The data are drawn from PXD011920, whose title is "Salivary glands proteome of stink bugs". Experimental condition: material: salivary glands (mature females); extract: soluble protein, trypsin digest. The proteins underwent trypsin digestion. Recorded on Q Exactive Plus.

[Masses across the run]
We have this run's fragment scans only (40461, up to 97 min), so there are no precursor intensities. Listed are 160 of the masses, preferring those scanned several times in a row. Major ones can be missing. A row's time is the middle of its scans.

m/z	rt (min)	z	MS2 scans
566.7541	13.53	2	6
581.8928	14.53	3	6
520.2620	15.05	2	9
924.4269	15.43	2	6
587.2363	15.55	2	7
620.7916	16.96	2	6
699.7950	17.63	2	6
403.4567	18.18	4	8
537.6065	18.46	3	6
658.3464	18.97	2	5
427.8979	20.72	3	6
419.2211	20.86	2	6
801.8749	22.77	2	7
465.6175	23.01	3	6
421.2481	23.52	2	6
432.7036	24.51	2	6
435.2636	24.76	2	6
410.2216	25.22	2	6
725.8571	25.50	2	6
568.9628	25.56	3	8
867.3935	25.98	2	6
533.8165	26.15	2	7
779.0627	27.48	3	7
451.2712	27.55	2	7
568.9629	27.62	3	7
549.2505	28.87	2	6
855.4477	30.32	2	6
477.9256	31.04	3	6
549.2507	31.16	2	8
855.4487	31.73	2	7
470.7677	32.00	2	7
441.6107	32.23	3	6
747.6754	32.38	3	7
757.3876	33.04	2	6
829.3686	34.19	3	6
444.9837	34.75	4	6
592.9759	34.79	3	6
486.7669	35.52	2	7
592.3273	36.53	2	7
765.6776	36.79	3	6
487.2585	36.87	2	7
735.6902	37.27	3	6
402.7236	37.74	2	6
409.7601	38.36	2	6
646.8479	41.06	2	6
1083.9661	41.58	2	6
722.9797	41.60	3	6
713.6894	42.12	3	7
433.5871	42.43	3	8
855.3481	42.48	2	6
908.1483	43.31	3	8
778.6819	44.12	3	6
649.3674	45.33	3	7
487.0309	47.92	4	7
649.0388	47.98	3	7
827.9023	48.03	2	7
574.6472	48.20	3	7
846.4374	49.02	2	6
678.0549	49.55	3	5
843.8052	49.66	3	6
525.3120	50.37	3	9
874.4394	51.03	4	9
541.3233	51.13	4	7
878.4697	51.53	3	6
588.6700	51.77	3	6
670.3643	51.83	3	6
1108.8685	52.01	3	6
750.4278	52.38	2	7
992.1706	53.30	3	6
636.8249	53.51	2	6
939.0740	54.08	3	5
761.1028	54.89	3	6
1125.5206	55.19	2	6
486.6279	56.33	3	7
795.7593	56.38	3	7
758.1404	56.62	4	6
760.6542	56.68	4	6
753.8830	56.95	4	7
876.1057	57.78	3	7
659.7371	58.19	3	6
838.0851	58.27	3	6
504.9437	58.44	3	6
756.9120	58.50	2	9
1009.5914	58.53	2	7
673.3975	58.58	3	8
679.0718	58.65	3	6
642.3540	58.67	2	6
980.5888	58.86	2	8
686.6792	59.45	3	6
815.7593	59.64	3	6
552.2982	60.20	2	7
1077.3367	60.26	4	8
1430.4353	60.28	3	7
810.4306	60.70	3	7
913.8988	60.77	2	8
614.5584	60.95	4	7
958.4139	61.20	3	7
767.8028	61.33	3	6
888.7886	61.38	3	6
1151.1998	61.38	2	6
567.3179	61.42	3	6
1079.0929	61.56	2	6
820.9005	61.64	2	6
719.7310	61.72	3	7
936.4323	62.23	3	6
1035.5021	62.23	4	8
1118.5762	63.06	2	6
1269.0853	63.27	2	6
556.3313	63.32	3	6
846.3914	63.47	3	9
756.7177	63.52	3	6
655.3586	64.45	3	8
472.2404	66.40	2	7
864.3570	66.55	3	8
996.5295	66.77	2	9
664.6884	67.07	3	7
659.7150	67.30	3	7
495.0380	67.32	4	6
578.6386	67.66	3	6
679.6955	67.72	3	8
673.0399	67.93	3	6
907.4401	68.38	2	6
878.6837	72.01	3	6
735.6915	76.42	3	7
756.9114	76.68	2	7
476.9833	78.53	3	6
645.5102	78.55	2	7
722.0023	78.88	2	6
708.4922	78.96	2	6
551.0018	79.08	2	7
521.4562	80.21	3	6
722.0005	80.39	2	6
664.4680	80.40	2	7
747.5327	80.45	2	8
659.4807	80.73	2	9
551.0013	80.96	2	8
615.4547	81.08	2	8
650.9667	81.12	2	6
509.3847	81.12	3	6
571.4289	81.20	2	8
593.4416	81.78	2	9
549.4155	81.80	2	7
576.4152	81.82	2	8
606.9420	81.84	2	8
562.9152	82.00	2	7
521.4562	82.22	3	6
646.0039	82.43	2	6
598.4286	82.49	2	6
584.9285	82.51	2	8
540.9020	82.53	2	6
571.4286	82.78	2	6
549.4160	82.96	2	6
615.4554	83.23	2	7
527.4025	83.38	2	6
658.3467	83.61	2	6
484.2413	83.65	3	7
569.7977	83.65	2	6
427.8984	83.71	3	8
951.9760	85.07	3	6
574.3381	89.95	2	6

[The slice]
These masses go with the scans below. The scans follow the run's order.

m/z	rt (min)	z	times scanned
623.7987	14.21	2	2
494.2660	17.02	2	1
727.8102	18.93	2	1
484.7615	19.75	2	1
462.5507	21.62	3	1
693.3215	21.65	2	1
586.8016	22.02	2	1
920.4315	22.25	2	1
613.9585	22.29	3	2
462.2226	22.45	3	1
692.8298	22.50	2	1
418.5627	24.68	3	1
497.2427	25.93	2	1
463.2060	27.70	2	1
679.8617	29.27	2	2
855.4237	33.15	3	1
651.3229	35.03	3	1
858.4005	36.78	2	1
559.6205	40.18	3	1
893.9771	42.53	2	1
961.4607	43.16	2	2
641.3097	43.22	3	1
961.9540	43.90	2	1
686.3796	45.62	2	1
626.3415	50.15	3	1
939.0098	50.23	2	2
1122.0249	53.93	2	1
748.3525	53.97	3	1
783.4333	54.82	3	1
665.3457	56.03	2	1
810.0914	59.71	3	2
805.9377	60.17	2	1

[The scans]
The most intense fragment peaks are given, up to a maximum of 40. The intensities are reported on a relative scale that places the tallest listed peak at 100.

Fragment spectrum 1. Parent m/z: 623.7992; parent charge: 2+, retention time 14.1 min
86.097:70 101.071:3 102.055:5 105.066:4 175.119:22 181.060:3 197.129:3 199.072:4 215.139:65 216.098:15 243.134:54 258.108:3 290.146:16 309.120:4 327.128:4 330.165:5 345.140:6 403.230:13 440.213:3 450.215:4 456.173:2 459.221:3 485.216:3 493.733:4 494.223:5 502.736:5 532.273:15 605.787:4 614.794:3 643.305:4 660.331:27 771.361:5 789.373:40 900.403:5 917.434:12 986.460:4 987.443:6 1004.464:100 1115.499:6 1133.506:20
ID: DTIQEALDADR
Chance of being right: 90%
Ions assigned:
- 86.097: Imm-L/I
- 101.071: Imm-Q
- 102.055: Imm-E
- 175.119: y1
- 199.072: b2-H2O
- 290.146: y2
- 330.165: b3
- 440.213: b4-H2O
- 450.215: y8-H2O++
- 459.221: y8++
- 614.794: precursor-H2O++
- 643.305: y6-NH3
- 660.331: y6
- 771.361: y7-H2O
- 789.373: y7
- 900.403: y8-NH3
- 917.434: y8

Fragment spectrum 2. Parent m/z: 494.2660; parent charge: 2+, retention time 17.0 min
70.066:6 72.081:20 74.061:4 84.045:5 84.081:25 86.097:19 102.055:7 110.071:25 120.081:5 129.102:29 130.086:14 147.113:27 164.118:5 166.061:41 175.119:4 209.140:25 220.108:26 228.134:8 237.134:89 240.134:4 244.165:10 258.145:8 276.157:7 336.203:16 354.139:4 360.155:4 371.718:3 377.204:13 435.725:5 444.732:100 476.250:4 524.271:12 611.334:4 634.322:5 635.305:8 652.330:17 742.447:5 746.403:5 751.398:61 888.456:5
ID: VHVQFTEK
Chance of being right: 99%
Ions assigned:
- 72.081: Imm-V
- 74.061: Imm-T
- 84.045: Imm-E-H2O
- 84.081: Imm-K-NH3
- 102.055: Imm-E
- 110.071: Imm-H
- 120.081: Imm-F
- 129.102: y1-H2O
- 130.086: y1-NH3
- 147.113: y1
- 209.140: a2
- 228.134: internal VQ
- 237.134: b2
- 258.145: y2-H2O
- 276.157: y2
- 336.203: b3
- 377.204: y3
- 435.725: y7-H2O++
- 444.732: y7++
- 476.250: internal VQFT
- 524.271: y4
- 611.334: b5
- 634.322: y5-H2O
- 635.305: y5-NH3
- 652.330: y5
- 751.398: y6
- 888.456: y7

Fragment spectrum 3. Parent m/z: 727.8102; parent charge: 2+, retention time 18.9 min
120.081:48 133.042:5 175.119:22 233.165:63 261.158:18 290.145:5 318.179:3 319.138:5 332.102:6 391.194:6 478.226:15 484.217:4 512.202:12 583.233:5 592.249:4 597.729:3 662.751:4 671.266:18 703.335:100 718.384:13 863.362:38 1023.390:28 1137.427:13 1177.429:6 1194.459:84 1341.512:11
ID: IFGNC[+57.0215]C[+57.0215]PQSTDR
Chance of being right: 99%
Ions assigned:
- 120.081: Imm-F
- 133.042: Imm-C(cam)
- 175.119: y1
- 233.165: a2
- 261.158: b2
- 290.145: y2
- 318.179: b3
- 319.138: internal FGN
- 332.102: internal GNC[+57.0215]
- 391.194: y3
- 478.226: y4
- 512.202: y8++
- 592.249: b5
- 597.729: y10++
- 662.751: y11-NH3++
- 671.266: y11++
- 703.335: y6
- 863.362: y7
- 1023.390: y8
- 1137.427: y9
- 1177.429: y10-NH3
- 1194.459: y10
- 1341.512: y11

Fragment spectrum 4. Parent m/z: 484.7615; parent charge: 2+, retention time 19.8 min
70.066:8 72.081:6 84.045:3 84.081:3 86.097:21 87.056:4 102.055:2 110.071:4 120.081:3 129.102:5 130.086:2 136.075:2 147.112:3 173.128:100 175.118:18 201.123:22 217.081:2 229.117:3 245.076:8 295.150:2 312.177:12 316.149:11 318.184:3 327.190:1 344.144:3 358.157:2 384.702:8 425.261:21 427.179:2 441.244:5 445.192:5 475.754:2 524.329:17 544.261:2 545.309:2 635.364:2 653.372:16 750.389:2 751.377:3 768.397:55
ID: SLDEVIHR
Chance of being right: 99%
Ions assigned:
- 72.081: Imm-V
- 84.045: Imm-E-H2O
- 86.097: Imm-L/I
- 102.055: Imm-E
- 110.071: Imm-H
- 173.128: a2
- 175.118: y1
- 201.123: b2
- 217.081: internal DE-CO
- 229.117: internal LD
- 245.076: internal DE
- 295.150: y2-NH3
- 312.177: y2
- 316.149: b3
- 318.184: y5-H2O++
- 327.190: y5++
- 344.144: internal DEV
- 358.157: internal LDE
- 384.702: y6++
- 425.261: y3
- 427.179: b4-H2O
- 441.244: y7++
- 445.192: b4
- 475.754: precursor-H2O++
- 524.329: y4
- 544.261: b5
- 635.364: y5-H2O
- 653.372: y5
- 750.389: y6-H2O
- 751.377: y6-NH3
- 768.397: y6

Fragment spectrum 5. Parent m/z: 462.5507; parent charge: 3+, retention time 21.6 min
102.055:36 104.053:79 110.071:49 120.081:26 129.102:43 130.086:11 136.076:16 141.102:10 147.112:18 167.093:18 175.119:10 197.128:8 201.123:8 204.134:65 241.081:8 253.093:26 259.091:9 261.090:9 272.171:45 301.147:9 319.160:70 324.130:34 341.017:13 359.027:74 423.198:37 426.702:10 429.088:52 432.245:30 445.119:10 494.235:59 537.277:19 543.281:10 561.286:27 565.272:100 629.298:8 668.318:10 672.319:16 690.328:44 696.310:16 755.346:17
ID: DHAVAAMEELN[+0.9840]GK
Chance of being right: 99%
Ions assigned:
- 102.055: Imm-E
- 104.053: Imm-M
- 110.071: Imm-H
- 129.102: y1-H2O
- 130.086: y1-NH3
- 147.112: y1
- 204.134: y2
- 241.081: internal EE-H2O
- 253.093: b2
- 259.091: internal EE
- 261.090: internal ME
- 319.160: y3
- 324.130: b3
- 423.198: b4
- 432.245: y4
- 494.235: b5
- 537.277: a6
- 543.281: y5-H2O
- 561.286: y5
- 565.272: b6
- 668.318: a7
- 672.319: y6-H2O
- 690.328: y6
- 696.310: b7

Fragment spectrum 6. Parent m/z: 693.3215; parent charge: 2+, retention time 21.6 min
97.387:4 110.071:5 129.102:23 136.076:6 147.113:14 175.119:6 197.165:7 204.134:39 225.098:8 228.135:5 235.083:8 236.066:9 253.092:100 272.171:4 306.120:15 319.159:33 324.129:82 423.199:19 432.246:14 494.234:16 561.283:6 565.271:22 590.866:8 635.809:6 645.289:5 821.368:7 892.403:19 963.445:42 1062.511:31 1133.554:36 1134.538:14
Same neutral mass as scan 5, in a different charge state and at about the same time. Recurring here: that scan's b4, b5, b6, y1, y2, y3, y4 and y5.
ID: DHAVAAMEELN[+0.9840]GK
Chance of being right: 99%
Ions assigned:
- 110.071: Imm-H
- 129.102: y1-H2O
- 147.113: y1
- 204.134: y2
- 225.098: a2
- 235.083: b2-H2O
- 253.092: b2
- 306.120: b3-H2O
- 319.159: y3
- 324.129: b3
- 423.199: b4
- 432.246: y4
- 494.234: b5
- 561.283: y5
- 565.271: b6
- 635.809: y12++
- 821.368: y7
- 892.403: y8
- 963.445: y9
- 1062.511: y10
- 1133.554: y11

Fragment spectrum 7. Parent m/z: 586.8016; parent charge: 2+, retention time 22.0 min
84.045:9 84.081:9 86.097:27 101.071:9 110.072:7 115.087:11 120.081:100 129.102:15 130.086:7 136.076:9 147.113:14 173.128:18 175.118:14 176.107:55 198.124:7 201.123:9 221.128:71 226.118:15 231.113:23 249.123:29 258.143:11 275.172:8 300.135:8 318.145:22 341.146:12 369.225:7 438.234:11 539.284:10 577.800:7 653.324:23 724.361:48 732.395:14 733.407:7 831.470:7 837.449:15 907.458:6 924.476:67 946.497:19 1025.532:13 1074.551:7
ID: FTSLANTYQK
Chance of being right: 99%
Ions assigned:
- 84.045: Imm-Q-NH3
- 84.081: Imm-K-NH3
- 86.097: Imm-L/I
- 101.071: Imm-Q
- 120.081: Imm-F
- 129.102: y1-H2O
- 130.086: y1-NH3
- 136.076: Imm-Y
- 147.113: y1
- 173.128: internal SL-CO
- 201.123: internal SL
- 221.128: a2
- 231.113: b2-H2O
- 249.123: b2
- 258.143: y2-NH3
- 275.172: y2
- 318.145: b3-H2O
- 438.234: y3
- 539.284: y4
- 577.800: precursor-H2O++
- 653.324: y5
- 724.361: y6
- 837.449: y7
- 907.458: y8-NH3
- 924.476: y8
- 1025.532: y9

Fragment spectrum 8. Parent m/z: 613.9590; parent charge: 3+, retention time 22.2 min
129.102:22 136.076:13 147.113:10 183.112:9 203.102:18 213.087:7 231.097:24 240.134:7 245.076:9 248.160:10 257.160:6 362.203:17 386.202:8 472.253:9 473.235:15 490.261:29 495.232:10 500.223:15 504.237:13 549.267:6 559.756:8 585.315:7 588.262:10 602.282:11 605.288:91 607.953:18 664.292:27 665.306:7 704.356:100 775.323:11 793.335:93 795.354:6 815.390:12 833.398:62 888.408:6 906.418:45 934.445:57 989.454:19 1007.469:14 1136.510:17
ID: KQEYDELTEVDQNTK
Chance of being right: 99%
Ions assigned:
- 129.102: y1-H2O
- 136.076: Imm-Y
- 147.113: y1
- 203.102: internal TE-CO
- 213.087: internal TE-H2O
- 231.097: internal TE
- 240.134: b2-NH3
- 245.076: internal DE
- 248.160: y2
- 257.160: b2
- 362.203: y3
- 386.202: b3
- 472.253: y4-H2O
- 473.235: y4-NH3
- 490.261: y4
- 495.232: b8-H2O++
- 504.237: b8++
- 549.267: b4
- 559.756: b9-H2O++
- 588.262: y5-NH3
- 605.288: y5
- 607.953: precursor-H2O+++
- 664.292: b5
- 704.356: y6
- 775.323: b6-H2O
- 793.335: b6
- 815.390: y7-H2O
- 833.398: y7
- 888.408: b7-H2O
- 906.418: b7
- 934.445: y8
- 989.454: b8-H2O
- 1007.469: b8
- 1136.510: b9

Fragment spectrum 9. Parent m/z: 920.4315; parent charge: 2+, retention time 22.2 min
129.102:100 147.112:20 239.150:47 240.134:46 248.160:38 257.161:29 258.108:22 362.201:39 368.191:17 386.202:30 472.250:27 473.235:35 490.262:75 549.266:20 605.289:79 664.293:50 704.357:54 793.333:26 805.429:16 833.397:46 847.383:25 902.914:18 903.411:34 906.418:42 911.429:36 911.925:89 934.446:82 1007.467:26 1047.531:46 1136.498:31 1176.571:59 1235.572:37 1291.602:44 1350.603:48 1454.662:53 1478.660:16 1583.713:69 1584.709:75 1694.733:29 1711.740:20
The same neutral mass as scan 8, at another charge and at about the same time. The peaks in common include that scan's y1, y2, y3, y4, y5, y6, y7 and y8.
ID: KQEYDELTEVDQNTK
Chance of being right: 99%
Ions assigned:
- 129.102: y1-H2O
- 147.112: y1
- 239.150: b2-H2O
- 240.134: b2-NH3
- 248.160: y2
- 257.161: b2
- 258.108: internal QE
- 362.201: y3
- 368.191: b3-H2O
- 386.202: b3
- 472.250: y4-H2O
- 473.235: y4-NH3
- 490.262: y4
- 549.266: b4
- 605.289: y5
- 664.293: b5
- 704.357: y6
- 793.333: b6
- 833.397: y7
- 847.383: b14++
- 906.418: b7
- 911.429: precursor-H2O++
- 911.925: precursor-NH3++
- 934.446: y8
- 1007.467: b8
- 1047.531: y9
- 1136.498: b9
- 1176.571: y10
- 1235.572: b10
- 1291.602: y11
- 1350.603: b11
- 1454.662: y12
- 1478.660: b12
- 1583.713: y13
- 1584.709: y13 iso1
- 1694.733: y14-NH3

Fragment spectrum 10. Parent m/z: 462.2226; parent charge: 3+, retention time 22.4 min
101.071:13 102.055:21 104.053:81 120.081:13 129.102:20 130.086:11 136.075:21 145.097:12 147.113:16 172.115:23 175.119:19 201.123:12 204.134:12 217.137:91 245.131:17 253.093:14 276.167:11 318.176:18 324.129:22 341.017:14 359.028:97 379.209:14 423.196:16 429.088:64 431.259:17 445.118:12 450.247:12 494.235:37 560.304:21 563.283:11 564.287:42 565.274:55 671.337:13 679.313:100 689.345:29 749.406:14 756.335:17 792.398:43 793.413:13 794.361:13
Compared with scan 6, this peptide measures about 0.98 Da lighter. Recurring here: that scan's b2, b3, b4, b5, b6, y1 and y2. Shifted by that mass: that scan's y3 to 318.176, y4 to 431.259, y5 to 560.304.
ID: DHAVAAMEELNGK
Chance of being right: 99%
Ions assigned:
- 102.055: Imm-E
- 104.053: Imm-M
- 129.102: y1-H2O
- 130.086: y1-NH3
- 147.113: y1
- 204.134: y2
- 253.093: b2
- 318.176: y3
- 324.129: b3
- 379.209: internal HAVA
- 423.196: b4
- 431.259: y4
- 494.235: b5
- 560.304: y5
- 565.274: b6
- 671.337: y6-H2O
- 689.345: y6

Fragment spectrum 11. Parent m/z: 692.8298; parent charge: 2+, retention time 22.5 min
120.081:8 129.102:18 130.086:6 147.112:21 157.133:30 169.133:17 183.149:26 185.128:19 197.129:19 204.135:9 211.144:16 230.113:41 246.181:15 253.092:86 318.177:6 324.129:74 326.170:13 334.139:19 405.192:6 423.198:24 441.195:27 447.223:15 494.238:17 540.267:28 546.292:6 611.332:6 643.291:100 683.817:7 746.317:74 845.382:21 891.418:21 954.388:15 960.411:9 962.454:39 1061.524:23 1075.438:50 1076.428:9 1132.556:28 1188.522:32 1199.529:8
Same neutral mass as scan 10, in a different charge state and at about the same time. Recurring here: that scan's b2, b3, b4, b5, y1, y2 and y3.
ID: DHAVAAMEELNGK
Chance of being right: 99%
Ions assigned:
- 129.102: y1-H2O
- 130.086: y1-NH3
- 147.112: y1
- 204.135: y2
- 253.092: b2
- 318.177: y3
- 324.129: b3
- 405.192: b4-H2O
- 423.198: b4
- 494.238: b5
- 683.817: precursor-H2O++
- 891.418: y8
- 954.388: b9
- 962.454: y9
- 1061.524: y10
- 1132.556: y11

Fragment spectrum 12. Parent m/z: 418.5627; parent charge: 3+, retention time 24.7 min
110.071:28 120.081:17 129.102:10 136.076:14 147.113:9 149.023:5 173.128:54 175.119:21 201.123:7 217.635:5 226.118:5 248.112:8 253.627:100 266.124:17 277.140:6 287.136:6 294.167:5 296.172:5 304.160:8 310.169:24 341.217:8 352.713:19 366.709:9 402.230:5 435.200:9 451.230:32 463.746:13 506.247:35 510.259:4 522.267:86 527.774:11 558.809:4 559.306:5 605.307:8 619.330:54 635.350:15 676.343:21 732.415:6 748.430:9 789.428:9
ID: HRPDLIAFER
Chance of being right: 99%
Ions assigned:
- 110.071: Imm-H
- 120.081: Imm-F
- 175.119: y1
- 226.118: y3++
- 253.627: b4++
- 277.140: b2-NH3
- 287.136: y2-NH3
- 294.167: b2
- 304.160: y2
- 310.169: b5++
- 366.709: b6++
- 402.230: b7++
- 451.230: y3
- 506.247: b4
- 522.267: y4
- 558.809: y9++
- 559.306: y9++ iso1
- 619.330: b5
- 635.350: y5
- 732.415: b6
- 748.430: y6

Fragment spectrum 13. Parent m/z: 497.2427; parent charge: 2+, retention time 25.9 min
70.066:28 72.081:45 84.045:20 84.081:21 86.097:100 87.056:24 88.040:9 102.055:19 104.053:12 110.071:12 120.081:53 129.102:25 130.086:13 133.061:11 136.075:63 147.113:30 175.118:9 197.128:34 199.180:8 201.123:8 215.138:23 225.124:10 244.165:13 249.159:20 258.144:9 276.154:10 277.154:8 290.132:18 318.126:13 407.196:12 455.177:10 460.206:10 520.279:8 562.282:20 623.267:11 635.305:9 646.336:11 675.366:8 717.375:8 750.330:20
ID: no peptide assigned

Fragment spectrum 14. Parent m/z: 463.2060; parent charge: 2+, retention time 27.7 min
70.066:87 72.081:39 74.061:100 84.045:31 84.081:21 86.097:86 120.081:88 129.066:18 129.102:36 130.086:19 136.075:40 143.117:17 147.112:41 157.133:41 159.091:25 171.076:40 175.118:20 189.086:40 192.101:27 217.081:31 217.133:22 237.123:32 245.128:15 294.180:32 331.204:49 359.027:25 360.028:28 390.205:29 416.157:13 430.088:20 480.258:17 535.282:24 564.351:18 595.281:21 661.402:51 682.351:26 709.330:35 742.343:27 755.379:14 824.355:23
ID: TDNDWFK
Chance of being right: 99%
Ions assigned:
- 74.061: a1
- 84.081: Imm-K-NH3
- 120.081: Imm-F
- 129.102: y1-H2O
- 130.086: y1-NH3
- 147.112: y1
- 159.091: Imm-W
- 189.086: a2
- 217.081: b2
- 294.180: y2
- 416.157: internal NDW
- 480.258: y3
- 595.281: y4
- 709.330: y5
- 824.355: y6

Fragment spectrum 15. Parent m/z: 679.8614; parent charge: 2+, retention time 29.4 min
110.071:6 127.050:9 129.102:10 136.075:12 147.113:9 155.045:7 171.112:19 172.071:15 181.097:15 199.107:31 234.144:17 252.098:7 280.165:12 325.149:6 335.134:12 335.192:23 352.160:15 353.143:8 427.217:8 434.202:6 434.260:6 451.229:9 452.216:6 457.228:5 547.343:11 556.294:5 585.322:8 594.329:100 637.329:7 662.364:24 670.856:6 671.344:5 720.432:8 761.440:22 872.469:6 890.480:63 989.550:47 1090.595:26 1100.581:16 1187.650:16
ID: GNPTVEVDLVTSK
Chance of being right: 99%
Ions assigned:
- 129.102: y1-H2O
- 147.113: y1
- 155.045: b2-NH3
- 171.112: internal PT-CO
- 172.071: b2
- 181.097: internal PT-H2O
- 199.107: internal PT
- 234.144: y2
- 252.098: b3-NH3
- 335.192: y3
- 352.160: b4-H2O
- 353.143: b4-NH3
- 427.217: internal PTVE
- 434.260: y4
- 451.229: b5-H2O
- 452.216: b5-NH3
- 457.228: internal EVDL
- 547.343: y5
- 585.322: y11-H2O++
- 594.329: y11++
- 670.856: precursor-H2O++
- 671.344: precursor-NH3++
- 761.440: y7
- 872.469: y8-H2O
- 890.480: y8
- 989.550: y9
- 1090.595: y10
- 1187.650: y11

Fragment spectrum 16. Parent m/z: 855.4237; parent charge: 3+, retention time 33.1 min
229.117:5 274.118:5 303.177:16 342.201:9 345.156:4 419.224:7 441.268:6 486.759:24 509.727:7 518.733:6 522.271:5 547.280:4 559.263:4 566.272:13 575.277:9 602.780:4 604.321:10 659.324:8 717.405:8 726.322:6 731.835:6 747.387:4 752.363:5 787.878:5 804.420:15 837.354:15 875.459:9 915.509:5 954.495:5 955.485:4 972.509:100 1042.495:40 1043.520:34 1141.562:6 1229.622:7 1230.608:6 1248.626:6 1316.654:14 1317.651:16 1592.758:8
ID: IPNAHAIGC[+57.0215]NTVSWAPAGSLQSQGK
Chance of being right: 99%
Ions assigned:
- 274.118: internal SW
- 345.156: internal SWA
- 419.224: y4
- 486.759: y10++
- 522.271: y11++
- 547.280: y5
- 566.272: b11-H2O++
- 575.277: b11++
- 604.321: b6
- 659.324: b13-H2O++
- 717.405: b7
- 747.387: y7
- 752.363: b14-H2O++
- 787.878: b15-H2O++
- 804.420: y8
- 875.459: y9
- 954.495: y10-H2O
- 955.485: y10-NH3
- 972.509: y10
- 1229.622: y12
- 1230.608: b12-H2O
- 1248.626: b12
- 1316.654: y13
- 1317.651: b13-H2O
- 1592.758: b15

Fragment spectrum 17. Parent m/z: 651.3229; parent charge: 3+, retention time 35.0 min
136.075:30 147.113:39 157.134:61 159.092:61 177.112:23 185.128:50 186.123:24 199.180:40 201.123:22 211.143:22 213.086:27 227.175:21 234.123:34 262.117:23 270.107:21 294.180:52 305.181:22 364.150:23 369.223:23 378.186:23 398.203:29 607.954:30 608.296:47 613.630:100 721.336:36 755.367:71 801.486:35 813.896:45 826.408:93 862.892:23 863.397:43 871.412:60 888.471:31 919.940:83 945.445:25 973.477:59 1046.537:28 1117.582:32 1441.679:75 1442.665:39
ID: IPDGKPENQFAFNAEFK
Chance of being right: 99%
Ions assigned:
- 147.113: y1
- 186.123: internal GK
- 211.143: b2
- 213.086: internal PD
- 234.123: internal FN-CO
- 262.117: internal FN
- 270.107: internal PDG
- 294.180: y2
- 378.186: y6++
- 398.203: internal PDGK
- 608.296: y5
- 613.630: y16+++
- 721.336: y12++
- 755.367: y6
- 813.896: y14++
- 826.408: y7
- 862.892: y15-NH3++
- 863.397: y15-NH3++ iso1
- 871.412: y15++
- 919.940: y16++
- 973.477: y8
- 1441.679: y12

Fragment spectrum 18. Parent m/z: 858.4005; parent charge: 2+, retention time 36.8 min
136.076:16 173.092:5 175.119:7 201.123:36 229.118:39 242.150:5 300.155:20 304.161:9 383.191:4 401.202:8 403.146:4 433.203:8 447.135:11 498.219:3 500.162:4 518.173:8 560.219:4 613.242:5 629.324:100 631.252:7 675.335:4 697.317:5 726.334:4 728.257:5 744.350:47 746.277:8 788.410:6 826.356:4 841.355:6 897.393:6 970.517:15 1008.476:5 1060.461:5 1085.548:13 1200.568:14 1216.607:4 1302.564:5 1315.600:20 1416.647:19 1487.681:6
ID: DLATDDDIIDPVEER
Chance of being right: 99%
Ions assigned:
- 173.092: internal AT
- 175.119: y1
- 201.123: a2
- 229.118: b2
- 300.155: b3
- 304.161: y2
- 383.191: b4-H2O
- 401.202: b4
- 403.146: internal ATDD
- 433.203: y3
- 447.135: internal TDDD
- 498.219: b5-H2O
- 613.242: b6-H2O
- 629.324: y5
- 631.252: b6
- 726.334: y6-H2O
- 744.350: y6
- 746.277: b7
- 841.355: b8-H2O
- 970.517: y8
- 1085.548: y9
- 1200.568: y10
- 1315.600: y11
- 1416.647: y12
- 1487.681: y13

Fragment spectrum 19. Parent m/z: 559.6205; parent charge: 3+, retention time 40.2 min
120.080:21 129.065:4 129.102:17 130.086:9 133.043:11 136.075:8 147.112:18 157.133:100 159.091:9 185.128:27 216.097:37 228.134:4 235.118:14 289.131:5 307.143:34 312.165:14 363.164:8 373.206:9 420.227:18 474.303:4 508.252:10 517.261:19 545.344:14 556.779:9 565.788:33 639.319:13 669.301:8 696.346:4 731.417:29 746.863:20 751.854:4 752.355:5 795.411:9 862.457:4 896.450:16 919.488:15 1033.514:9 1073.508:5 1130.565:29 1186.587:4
ID: ALTNFPHTDFILC[+57.0215]K
Chance of being right: 99%
Ions assigned:
- 120.080: Imm-F
- 129.102: y1-H2O
- 130.086: y1-NH3
- 133.043: Imm-C(cam)
- 147.112: y1
- 157.133: a2
- 185.128: b2
- 216.097: internal TN
- 235.118: internal PH
- 289.131: y2-H2O
- 307.143: y2
- 363.164: internal TNF
- 420.227: y3
- 508.252: y8-H2O++
- 517.261: y8++
- 556.779: y9-H2O++
- 565.788: y9++
- 639.319: y10++
- 696.346: y11++
- 746.863: y12++
- 795.411: y6
- 896.450: y7
- 1033.514: y8
- 1130.565: y9

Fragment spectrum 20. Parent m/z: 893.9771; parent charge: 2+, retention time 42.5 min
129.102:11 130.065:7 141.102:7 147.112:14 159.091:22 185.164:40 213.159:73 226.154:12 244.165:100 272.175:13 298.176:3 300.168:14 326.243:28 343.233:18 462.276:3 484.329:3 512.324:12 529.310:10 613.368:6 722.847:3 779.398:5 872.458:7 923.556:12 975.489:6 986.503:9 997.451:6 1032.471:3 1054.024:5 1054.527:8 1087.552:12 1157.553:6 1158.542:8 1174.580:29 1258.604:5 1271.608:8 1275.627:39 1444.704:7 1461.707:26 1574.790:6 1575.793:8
ID: VIIWTSTNNTQWVPK
Chance of being right: 99%
Ions assigned:
- 129.102: y1-H2O
- 147.112: y1
- 159.091: Imm-W
- 185.164: a2
- 213.159: b2
- 226.154: y2-H2O
- 244.165: y2
- 272.175: internal IW-CO
- 300.168: internal IW
- 326.243: b3
- 343.233: y3
- 484.329: a4
- 512.324: b4
- 529.310: y4
- 613.368: b5
- 722.847: y12-NH3++
- 872.458: y7
- 986.503: y8
- 1087.552: y9
- 1157.553: y10-NH3
- 1174.580: y10
- 1258.604: y11-NH3
- 1275.627: y11
- 1444.704: b12
- 1461.707: y12
- 1574.790: y13
- 1575.793: y13 iso1

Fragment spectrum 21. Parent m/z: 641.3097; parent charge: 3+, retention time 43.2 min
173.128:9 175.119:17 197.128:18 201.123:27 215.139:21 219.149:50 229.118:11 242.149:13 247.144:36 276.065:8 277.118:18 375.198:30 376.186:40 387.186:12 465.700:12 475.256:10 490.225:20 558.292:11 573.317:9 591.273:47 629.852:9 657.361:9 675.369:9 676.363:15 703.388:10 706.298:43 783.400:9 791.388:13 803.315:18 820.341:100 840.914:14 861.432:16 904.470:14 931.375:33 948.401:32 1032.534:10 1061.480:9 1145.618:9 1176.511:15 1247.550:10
ID: VFEVSLADLQNDTDAER
Chance of being right: 99%
Ions assigned:
- 173.128: internal SL-CO
- 175.119: y1
- 201.123: internal SL
- 219.149: a2
- 229.118: internal EV
- 242.149: internal LQ
- 247.144: b2
- 277.118: internal FE
- 375.198: y3
- 376.186: b3
- 387.186: internal SLAD
- 465.700: y8-H2O++
- 475.256: b4
- 490.225: y4
- 591.273: y5
- 657.361: b6-H2O
- 675.369: b6
- 706.298: y6
- 803.315: y7-NH3
- 820.341: y7
- 861.432: b8
- 931.375: y8-NH3
- 948.401: y8
- 1061.480: y9
- 1176.511: y10
- 1247.550: y11

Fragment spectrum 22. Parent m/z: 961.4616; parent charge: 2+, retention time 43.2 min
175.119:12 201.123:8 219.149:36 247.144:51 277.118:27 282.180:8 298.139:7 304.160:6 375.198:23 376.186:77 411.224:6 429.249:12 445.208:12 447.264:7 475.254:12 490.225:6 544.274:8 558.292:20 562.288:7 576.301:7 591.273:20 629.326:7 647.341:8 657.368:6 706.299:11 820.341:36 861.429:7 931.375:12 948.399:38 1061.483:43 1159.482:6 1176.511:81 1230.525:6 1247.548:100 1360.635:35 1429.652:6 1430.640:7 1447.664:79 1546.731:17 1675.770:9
The same neutral mass as scan 21, in a different charge state and at about the same time. Shared peaks include scan 21's y4, y5, y6, y7, y8, y9, y10 and y11.
ID: VFEVSLADLQNDTDAER
Chance of being right: 99%
Ions assigned:
- 175.119: y1
- 201.123: internal SL
- 219.149: a2
- 247.144: b2
- 277.118: internal FE
- 304.160: y2
- 375.198: y3
- 376.186: b3
- 475.254: b4
- 490.225: y4
- 544.274: b5-H2O
- 562.288: b5
- 591.273: y5
- 706.299: y6
- 820.341: y7
- 861.429: b8
- 931.375: y8-NH3
- 948.399: y8
- 1061.483: y9
- 1159.482: y10-NH3
- 1176.511: y10
- 1230.525: y11-NH3
- 1247.548: y11
- 1360.635: y12
- 1429.652: y13-H2O
- 1430.640: y13-NH3
- 1447.664: y13
- 1546.731: y14
- 1675.770: y15

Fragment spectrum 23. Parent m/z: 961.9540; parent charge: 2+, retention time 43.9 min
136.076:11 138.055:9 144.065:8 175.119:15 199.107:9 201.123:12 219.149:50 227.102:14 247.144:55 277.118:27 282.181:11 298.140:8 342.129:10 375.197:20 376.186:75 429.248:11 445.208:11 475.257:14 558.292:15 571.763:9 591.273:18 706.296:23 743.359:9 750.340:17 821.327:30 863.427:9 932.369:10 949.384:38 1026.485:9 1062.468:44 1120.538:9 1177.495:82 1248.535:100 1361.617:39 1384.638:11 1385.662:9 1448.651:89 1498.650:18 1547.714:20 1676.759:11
Relative to scan 22, the neutral mass is about 0.98 Da heavier. Shared peaks include that scan's b2, b3, b4, y1, y3, y5 and y6. Moved by the same mass: scan 22's y7 to 821.327, y8 to 949.384, y9 to 1062.468, y10 to 1177.495, y11 to 1248.535.
ID: VFEVSLADLQN[+0.9840]DTDAER
Chance of being right: 99%
Ions assigned:
- 175.119: y1
- 201.123: internal SL
- 219.149: a2
- 247.144: b2
- 277.118: internal FE
- 375.197: y3
- 376.186: b3
- 475.257: b4
- 591.273: y5
- 706.296: y6
- 821.327: y7
- 949.384: y8
- 1062.468: y9
- 1177.495: y10
- 1248.535: y11
- 1361.617: y12
- 1448.651: y13
- 1547.714: y14
- 1676.759: y15

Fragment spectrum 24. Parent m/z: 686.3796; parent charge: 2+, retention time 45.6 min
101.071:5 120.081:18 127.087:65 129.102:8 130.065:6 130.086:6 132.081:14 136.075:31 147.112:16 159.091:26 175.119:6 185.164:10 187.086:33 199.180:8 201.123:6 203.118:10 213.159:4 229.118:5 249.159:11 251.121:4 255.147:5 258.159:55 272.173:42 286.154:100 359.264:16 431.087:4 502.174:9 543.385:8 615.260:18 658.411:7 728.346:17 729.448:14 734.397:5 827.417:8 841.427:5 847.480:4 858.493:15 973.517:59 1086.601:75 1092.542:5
ID: VWIDEADAILVK
Chance of being right: 99%
Ions assigned:
- 129.102: y1-H2O
- 130.086: y1-NH3
- 147.112: y1
- 159.091: Imm-W
- 185.164: internal LV-CO
- 201.123: internal ID-CO
- 213.159: internal LV
- 229.118: internal ID
- 258.159: a2
- 286.154: b2
- 359.264: y3
- 543.385: y5
- 658.411: y6
- 729.448: y7
- 858.493: y8
- 973.517: y9
- 1086.601: y10

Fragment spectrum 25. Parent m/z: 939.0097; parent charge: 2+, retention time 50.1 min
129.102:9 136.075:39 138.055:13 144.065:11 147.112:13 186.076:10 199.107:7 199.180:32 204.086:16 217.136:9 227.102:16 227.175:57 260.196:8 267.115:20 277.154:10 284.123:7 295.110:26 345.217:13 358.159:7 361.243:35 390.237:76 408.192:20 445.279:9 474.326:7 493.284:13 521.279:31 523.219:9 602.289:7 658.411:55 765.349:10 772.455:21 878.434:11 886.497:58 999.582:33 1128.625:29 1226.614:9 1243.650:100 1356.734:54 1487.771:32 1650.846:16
ID: LLYMIDEINNPSITLK
Chance of being right: 99%
Ions assigned:
- 129.102: y1-H2O
- 136.075: Imm-Y
- 147.112: y1
- 199.180: a2
- 227.175: b2
- 260.196: y2
- 267.115: internal YM-CO
- 277.154: internal LY
- 295.110: internal YM
- 358.159: internal IDE
- 361.243: y3
- 390.237: b3
- 408.192: internal LYM
- 474.326: y4
- 493.284: a4
- 521.279: b4
- 523.219: internal YMID
- 658.411: y6
- 772.455: y7
- 878.434: b7
- 886.497: y8
- 999.582: y9
- 1128.625: y10
- 1226.614: y11-NH3
- 1243.650: y11
- 1356.734: y12
- 1487.771: y13
- 1650.846: y14

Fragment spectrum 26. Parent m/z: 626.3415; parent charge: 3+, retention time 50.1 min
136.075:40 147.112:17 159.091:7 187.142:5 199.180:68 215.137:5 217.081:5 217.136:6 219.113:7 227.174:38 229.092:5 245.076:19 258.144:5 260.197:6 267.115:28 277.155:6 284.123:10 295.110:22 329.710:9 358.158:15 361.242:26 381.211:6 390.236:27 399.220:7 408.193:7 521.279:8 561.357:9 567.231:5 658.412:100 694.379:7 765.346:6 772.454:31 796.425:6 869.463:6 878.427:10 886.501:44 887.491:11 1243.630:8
The same neutral mass as scan 25, at another charge and at about the same time. Shared peaks include scan 25's b7, y1, y2, y3, y6, y7, y8 and y11.
ID: LLYMIDEINNPSITLK
Chance of being right: 99%
Ions assigned:
- 136.075: Imm-Y
- 147.112: y1
- 187.142: internal IT-CO
- 199.180: a2
- 215.137: internal IT
- 217.081: internal DE-CO
- 227.174: b2
- 229.092: internal NN
- 245.076: internal DE
- 260.197: y2
- 267.115: internal YM-CO
- 277.155: internal LY
- 295.110: internal YM
- 329.710: y6++
- 358.158: internal IDE
- 361.242: y3
- 390.236: b3
- 399.220: internal PSIT
- 408.193: internal LYM
- 521.279: b4
- 561.357: y5
- 658.412: y6
- 772.454: y7
- 869.463: y8-NH3
- 878.427: b7
- 886.501: y8
- 1243.630: y11

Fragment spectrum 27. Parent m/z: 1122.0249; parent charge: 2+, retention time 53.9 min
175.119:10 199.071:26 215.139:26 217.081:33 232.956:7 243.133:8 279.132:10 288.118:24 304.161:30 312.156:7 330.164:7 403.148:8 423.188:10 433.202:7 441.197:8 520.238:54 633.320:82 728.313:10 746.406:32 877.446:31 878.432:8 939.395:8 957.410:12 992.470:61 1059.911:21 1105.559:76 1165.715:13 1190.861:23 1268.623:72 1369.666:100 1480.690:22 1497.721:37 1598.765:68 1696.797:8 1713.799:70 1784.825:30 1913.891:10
ID: ELSEADTQTYLDMILSEER
Chance of being right: 99%
Ions assigned:
- 175.119: y1
- 199.071: internal SE-H2O
- 215.139: a2
- 217.081: internal SE
- 243.133: b2
- 288.118: internal SEA
- 304.161: y2
- 312.156: b3-H2O
- 330.164: b3
- 403.148: internal SEAD
- 433.202: y3
- 441.197: b4-H2O
- 520.238: y4
- 633.320: y5
- 728.313: b7-H2O
- 746.406: y6
- 877.446: y7
- 957.410: b9-H2O
- 992.470: y8
- 1105.559: y9
- 1268.623: y10
- 1369.666: y11
- 1480.690: y12-NH3
- 1497.721: y12
- 1598.765: y13
- 1696.797: y14-NH3
- 1713.799: y14
- 1784.825: y15
- 1913.891: y16

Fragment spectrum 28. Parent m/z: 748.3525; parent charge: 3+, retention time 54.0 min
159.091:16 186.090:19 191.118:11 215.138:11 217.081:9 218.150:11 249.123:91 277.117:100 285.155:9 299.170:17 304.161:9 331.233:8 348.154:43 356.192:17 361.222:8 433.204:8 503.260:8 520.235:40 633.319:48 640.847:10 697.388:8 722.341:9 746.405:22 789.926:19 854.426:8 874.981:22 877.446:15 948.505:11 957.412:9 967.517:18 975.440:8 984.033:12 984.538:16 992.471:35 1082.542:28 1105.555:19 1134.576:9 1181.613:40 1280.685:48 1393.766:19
The same neutral mass as scan 27, in a different charge state and at about the same time. Recurring here: that scan's y2, y3, y4, y5, y6, y7, y8 and y9.
ID: ELSEADTQTYLDMILSEER
Chance of being right: 99%
Ions assigned:
- 215.138: a2
- 304.161: y2
- 433.204: y3
- 520.235: y4
- 633.319: y5
- 746.405: y6
- 877.446: y7
- 957.412: b9-H2O
- 992.471: y8
- 1105.555: y9

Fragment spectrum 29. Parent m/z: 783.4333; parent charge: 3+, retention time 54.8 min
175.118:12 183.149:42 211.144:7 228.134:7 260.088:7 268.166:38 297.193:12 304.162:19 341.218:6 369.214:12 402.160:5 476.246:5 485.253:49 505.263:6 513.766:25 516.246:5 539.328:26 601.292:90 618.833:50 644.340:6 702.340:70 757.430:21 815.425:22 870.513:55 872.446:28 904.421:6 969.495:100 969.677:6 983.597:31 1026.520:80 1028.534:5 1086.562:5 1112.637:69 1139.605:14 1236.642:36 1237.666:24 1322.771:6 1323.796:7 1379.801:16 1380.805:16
ID: KLGMVDLLIEPLGPGLTPAEER
Chance of being right: 99%
Ions assigned:
- 175.118: y1
- 183.149: internal PL-CO
- 211.144: internal PL
- 268.166: internal PLG
- 304.162: y2
- 369.214: internal PGLT
- 476.246: y9-H2O++
- 485.253: y9++
- 513.766: y10++
- 601.292: y5
- 618.833: y12++
- 644.340: b6
- 702.340: y6
- 757.430: b7
- 815.425: y7
- 870.513: b8
- 872.446: y8
- 969.495: y9
- 983.597: b9
- 1026.520: y10
- 1112.637: b10
- 1139.605: y11
- 1236.642: y12
- 1322.771: b12
- 1379.801: b13
- 1380.805: b13 iso1

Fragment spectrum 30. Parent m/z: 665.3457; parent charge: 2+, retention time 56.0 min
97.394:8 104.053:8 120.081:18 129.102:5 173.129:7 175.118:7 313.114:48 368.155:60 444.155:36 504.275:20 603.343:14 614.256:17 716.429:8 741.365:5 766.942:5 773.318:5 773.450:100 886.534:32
ID: [-17.0265]-QSGGMIGLVESLR
Chance of being right: 99%
Ions assigned:
- 104.053: Imm-M
- 175.118: y1
- 313.114: b4
- 444.155: b5
- 504.275: y4
- 603.343: y5
- 614.256: b7
- 716.429: y6
- 773.450: y7
- 886.534: y8

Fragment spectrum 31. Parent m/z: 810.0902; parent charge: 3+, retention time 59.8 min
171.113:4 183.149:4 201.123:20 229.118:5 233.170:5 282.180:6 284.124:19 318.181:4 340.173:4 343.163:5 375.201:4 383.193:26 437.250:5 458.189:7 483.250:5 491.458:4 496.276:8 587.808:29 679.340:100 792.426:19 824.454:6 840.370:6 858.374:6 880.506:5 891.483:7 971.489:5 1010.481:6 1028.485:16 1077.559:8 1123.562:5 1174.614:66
ID: DINDLASEIGLLPGEVIPYGNTK
Chance of being right: 90%
Ions assigned:
- 171.113: internal IG
- 201.123: a2
- 229.118: b2
- 284.124: internal PGE
- 340.173: y6++
- 343.163: b3
- 383.193: internal PGEV
- 437.250: y8-H2O++
- 458.189: b4
- 496.276: internal PGEVI
- 587.808: y11++
- 679.340: y6
- 792.426: y7
- 840.370: b8-H2O
- 858.374: b8
- 891.483: y8
- 1010.481: b10-H2O
- 1028.485: b10
- 1077.559: y10
- 1123.562: b11-H2O
- 1174.614: y11

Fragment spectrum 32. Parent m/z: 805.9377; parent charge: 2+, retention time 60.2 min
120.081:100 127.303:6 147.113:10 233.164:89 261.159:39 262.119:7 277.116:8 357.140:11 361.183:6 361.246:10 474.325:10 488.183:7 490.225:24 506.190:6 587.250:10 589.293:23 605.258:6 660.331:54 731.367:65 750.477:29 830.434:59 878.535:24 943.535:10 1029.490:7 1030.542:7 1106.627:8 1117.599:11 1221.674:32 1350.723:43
ID: LFEDDIQYLLTLK
Chance of being right: 99%
Ions assigned:
- 120.081: Imm-F
- 147.113: y1
- 233.164: a2
- 261.159: b2
- 277.116: internal FE
- 361.246: y3
- 474.325: y4
- 750.477: y6
- 878.535: y7
- 1106.627: y9
- 1221.674: y10
- 1350.723: y11

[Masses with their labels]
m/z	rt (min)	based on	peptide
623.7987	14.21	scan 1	DTIQEALDADR
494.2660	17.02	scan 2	VHVQFTEK
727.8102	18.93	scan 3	IFGNC[+57.0215]C[+57.0215]PQSTDR
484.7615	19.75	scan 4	SLDEVIHR
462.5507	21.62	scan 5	DHAVAAMEELN[+0.9840]GK
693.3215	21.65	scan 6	DHAVAAMEELN[+0.9840]GK
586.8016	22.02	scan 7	FTSLANTYQK
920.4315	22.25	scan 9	KQEYDELTEVDQNTK
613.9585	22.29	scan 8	KQEYDELTEVDQNTK
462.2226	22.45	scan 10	DHAVAAMEELNGK
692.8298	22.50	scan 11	DHAVAAMEELNGK
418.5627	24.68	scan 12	HRPDLIAFER
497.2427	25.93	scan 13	unknown
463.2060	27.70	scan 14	TDNDWFK
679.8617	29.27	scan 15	GNPTVEVDLVTSK
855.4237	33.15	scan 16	IPNAHAIGC[+57.0215]NTVSWAPAGSLQSQGK
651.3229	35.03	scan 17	IPDGKPENQFAFNAEFK
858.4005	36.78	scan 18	DLATDDDIIDPVEER
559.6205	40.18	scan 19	ALTNFPHTDFILC[+57.0215]K
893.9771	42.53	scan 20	VIIWTSTNNTQWVPK
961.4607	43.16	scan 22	VFEVSLADLQNDTDAER
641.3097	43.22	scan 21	VFEVSLADLQNDTDAER
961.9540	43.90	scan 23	VFEVSLADLQN[+0.9840]DTDAER
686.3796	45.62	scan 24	VWIDEADAILVK
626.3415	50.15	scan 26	LLYMIDEINNPSITLK
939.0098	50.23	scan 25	LLYMIDEINNPSITLK
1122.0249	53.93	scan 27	ELSEADTQTYLDMILSEER
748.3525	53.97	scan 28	ELSEADTQTYLDMILSEER
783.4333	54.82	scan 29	KLGMVDLLIEPLGPGLTPAEER
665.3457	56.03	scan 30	[-17.0265]-QSGGMIGLVESLR
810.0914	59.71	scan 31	DINDLASEIGLLPGEVIPYGNTK
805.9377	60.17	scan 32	LFEDDIQYLLTLK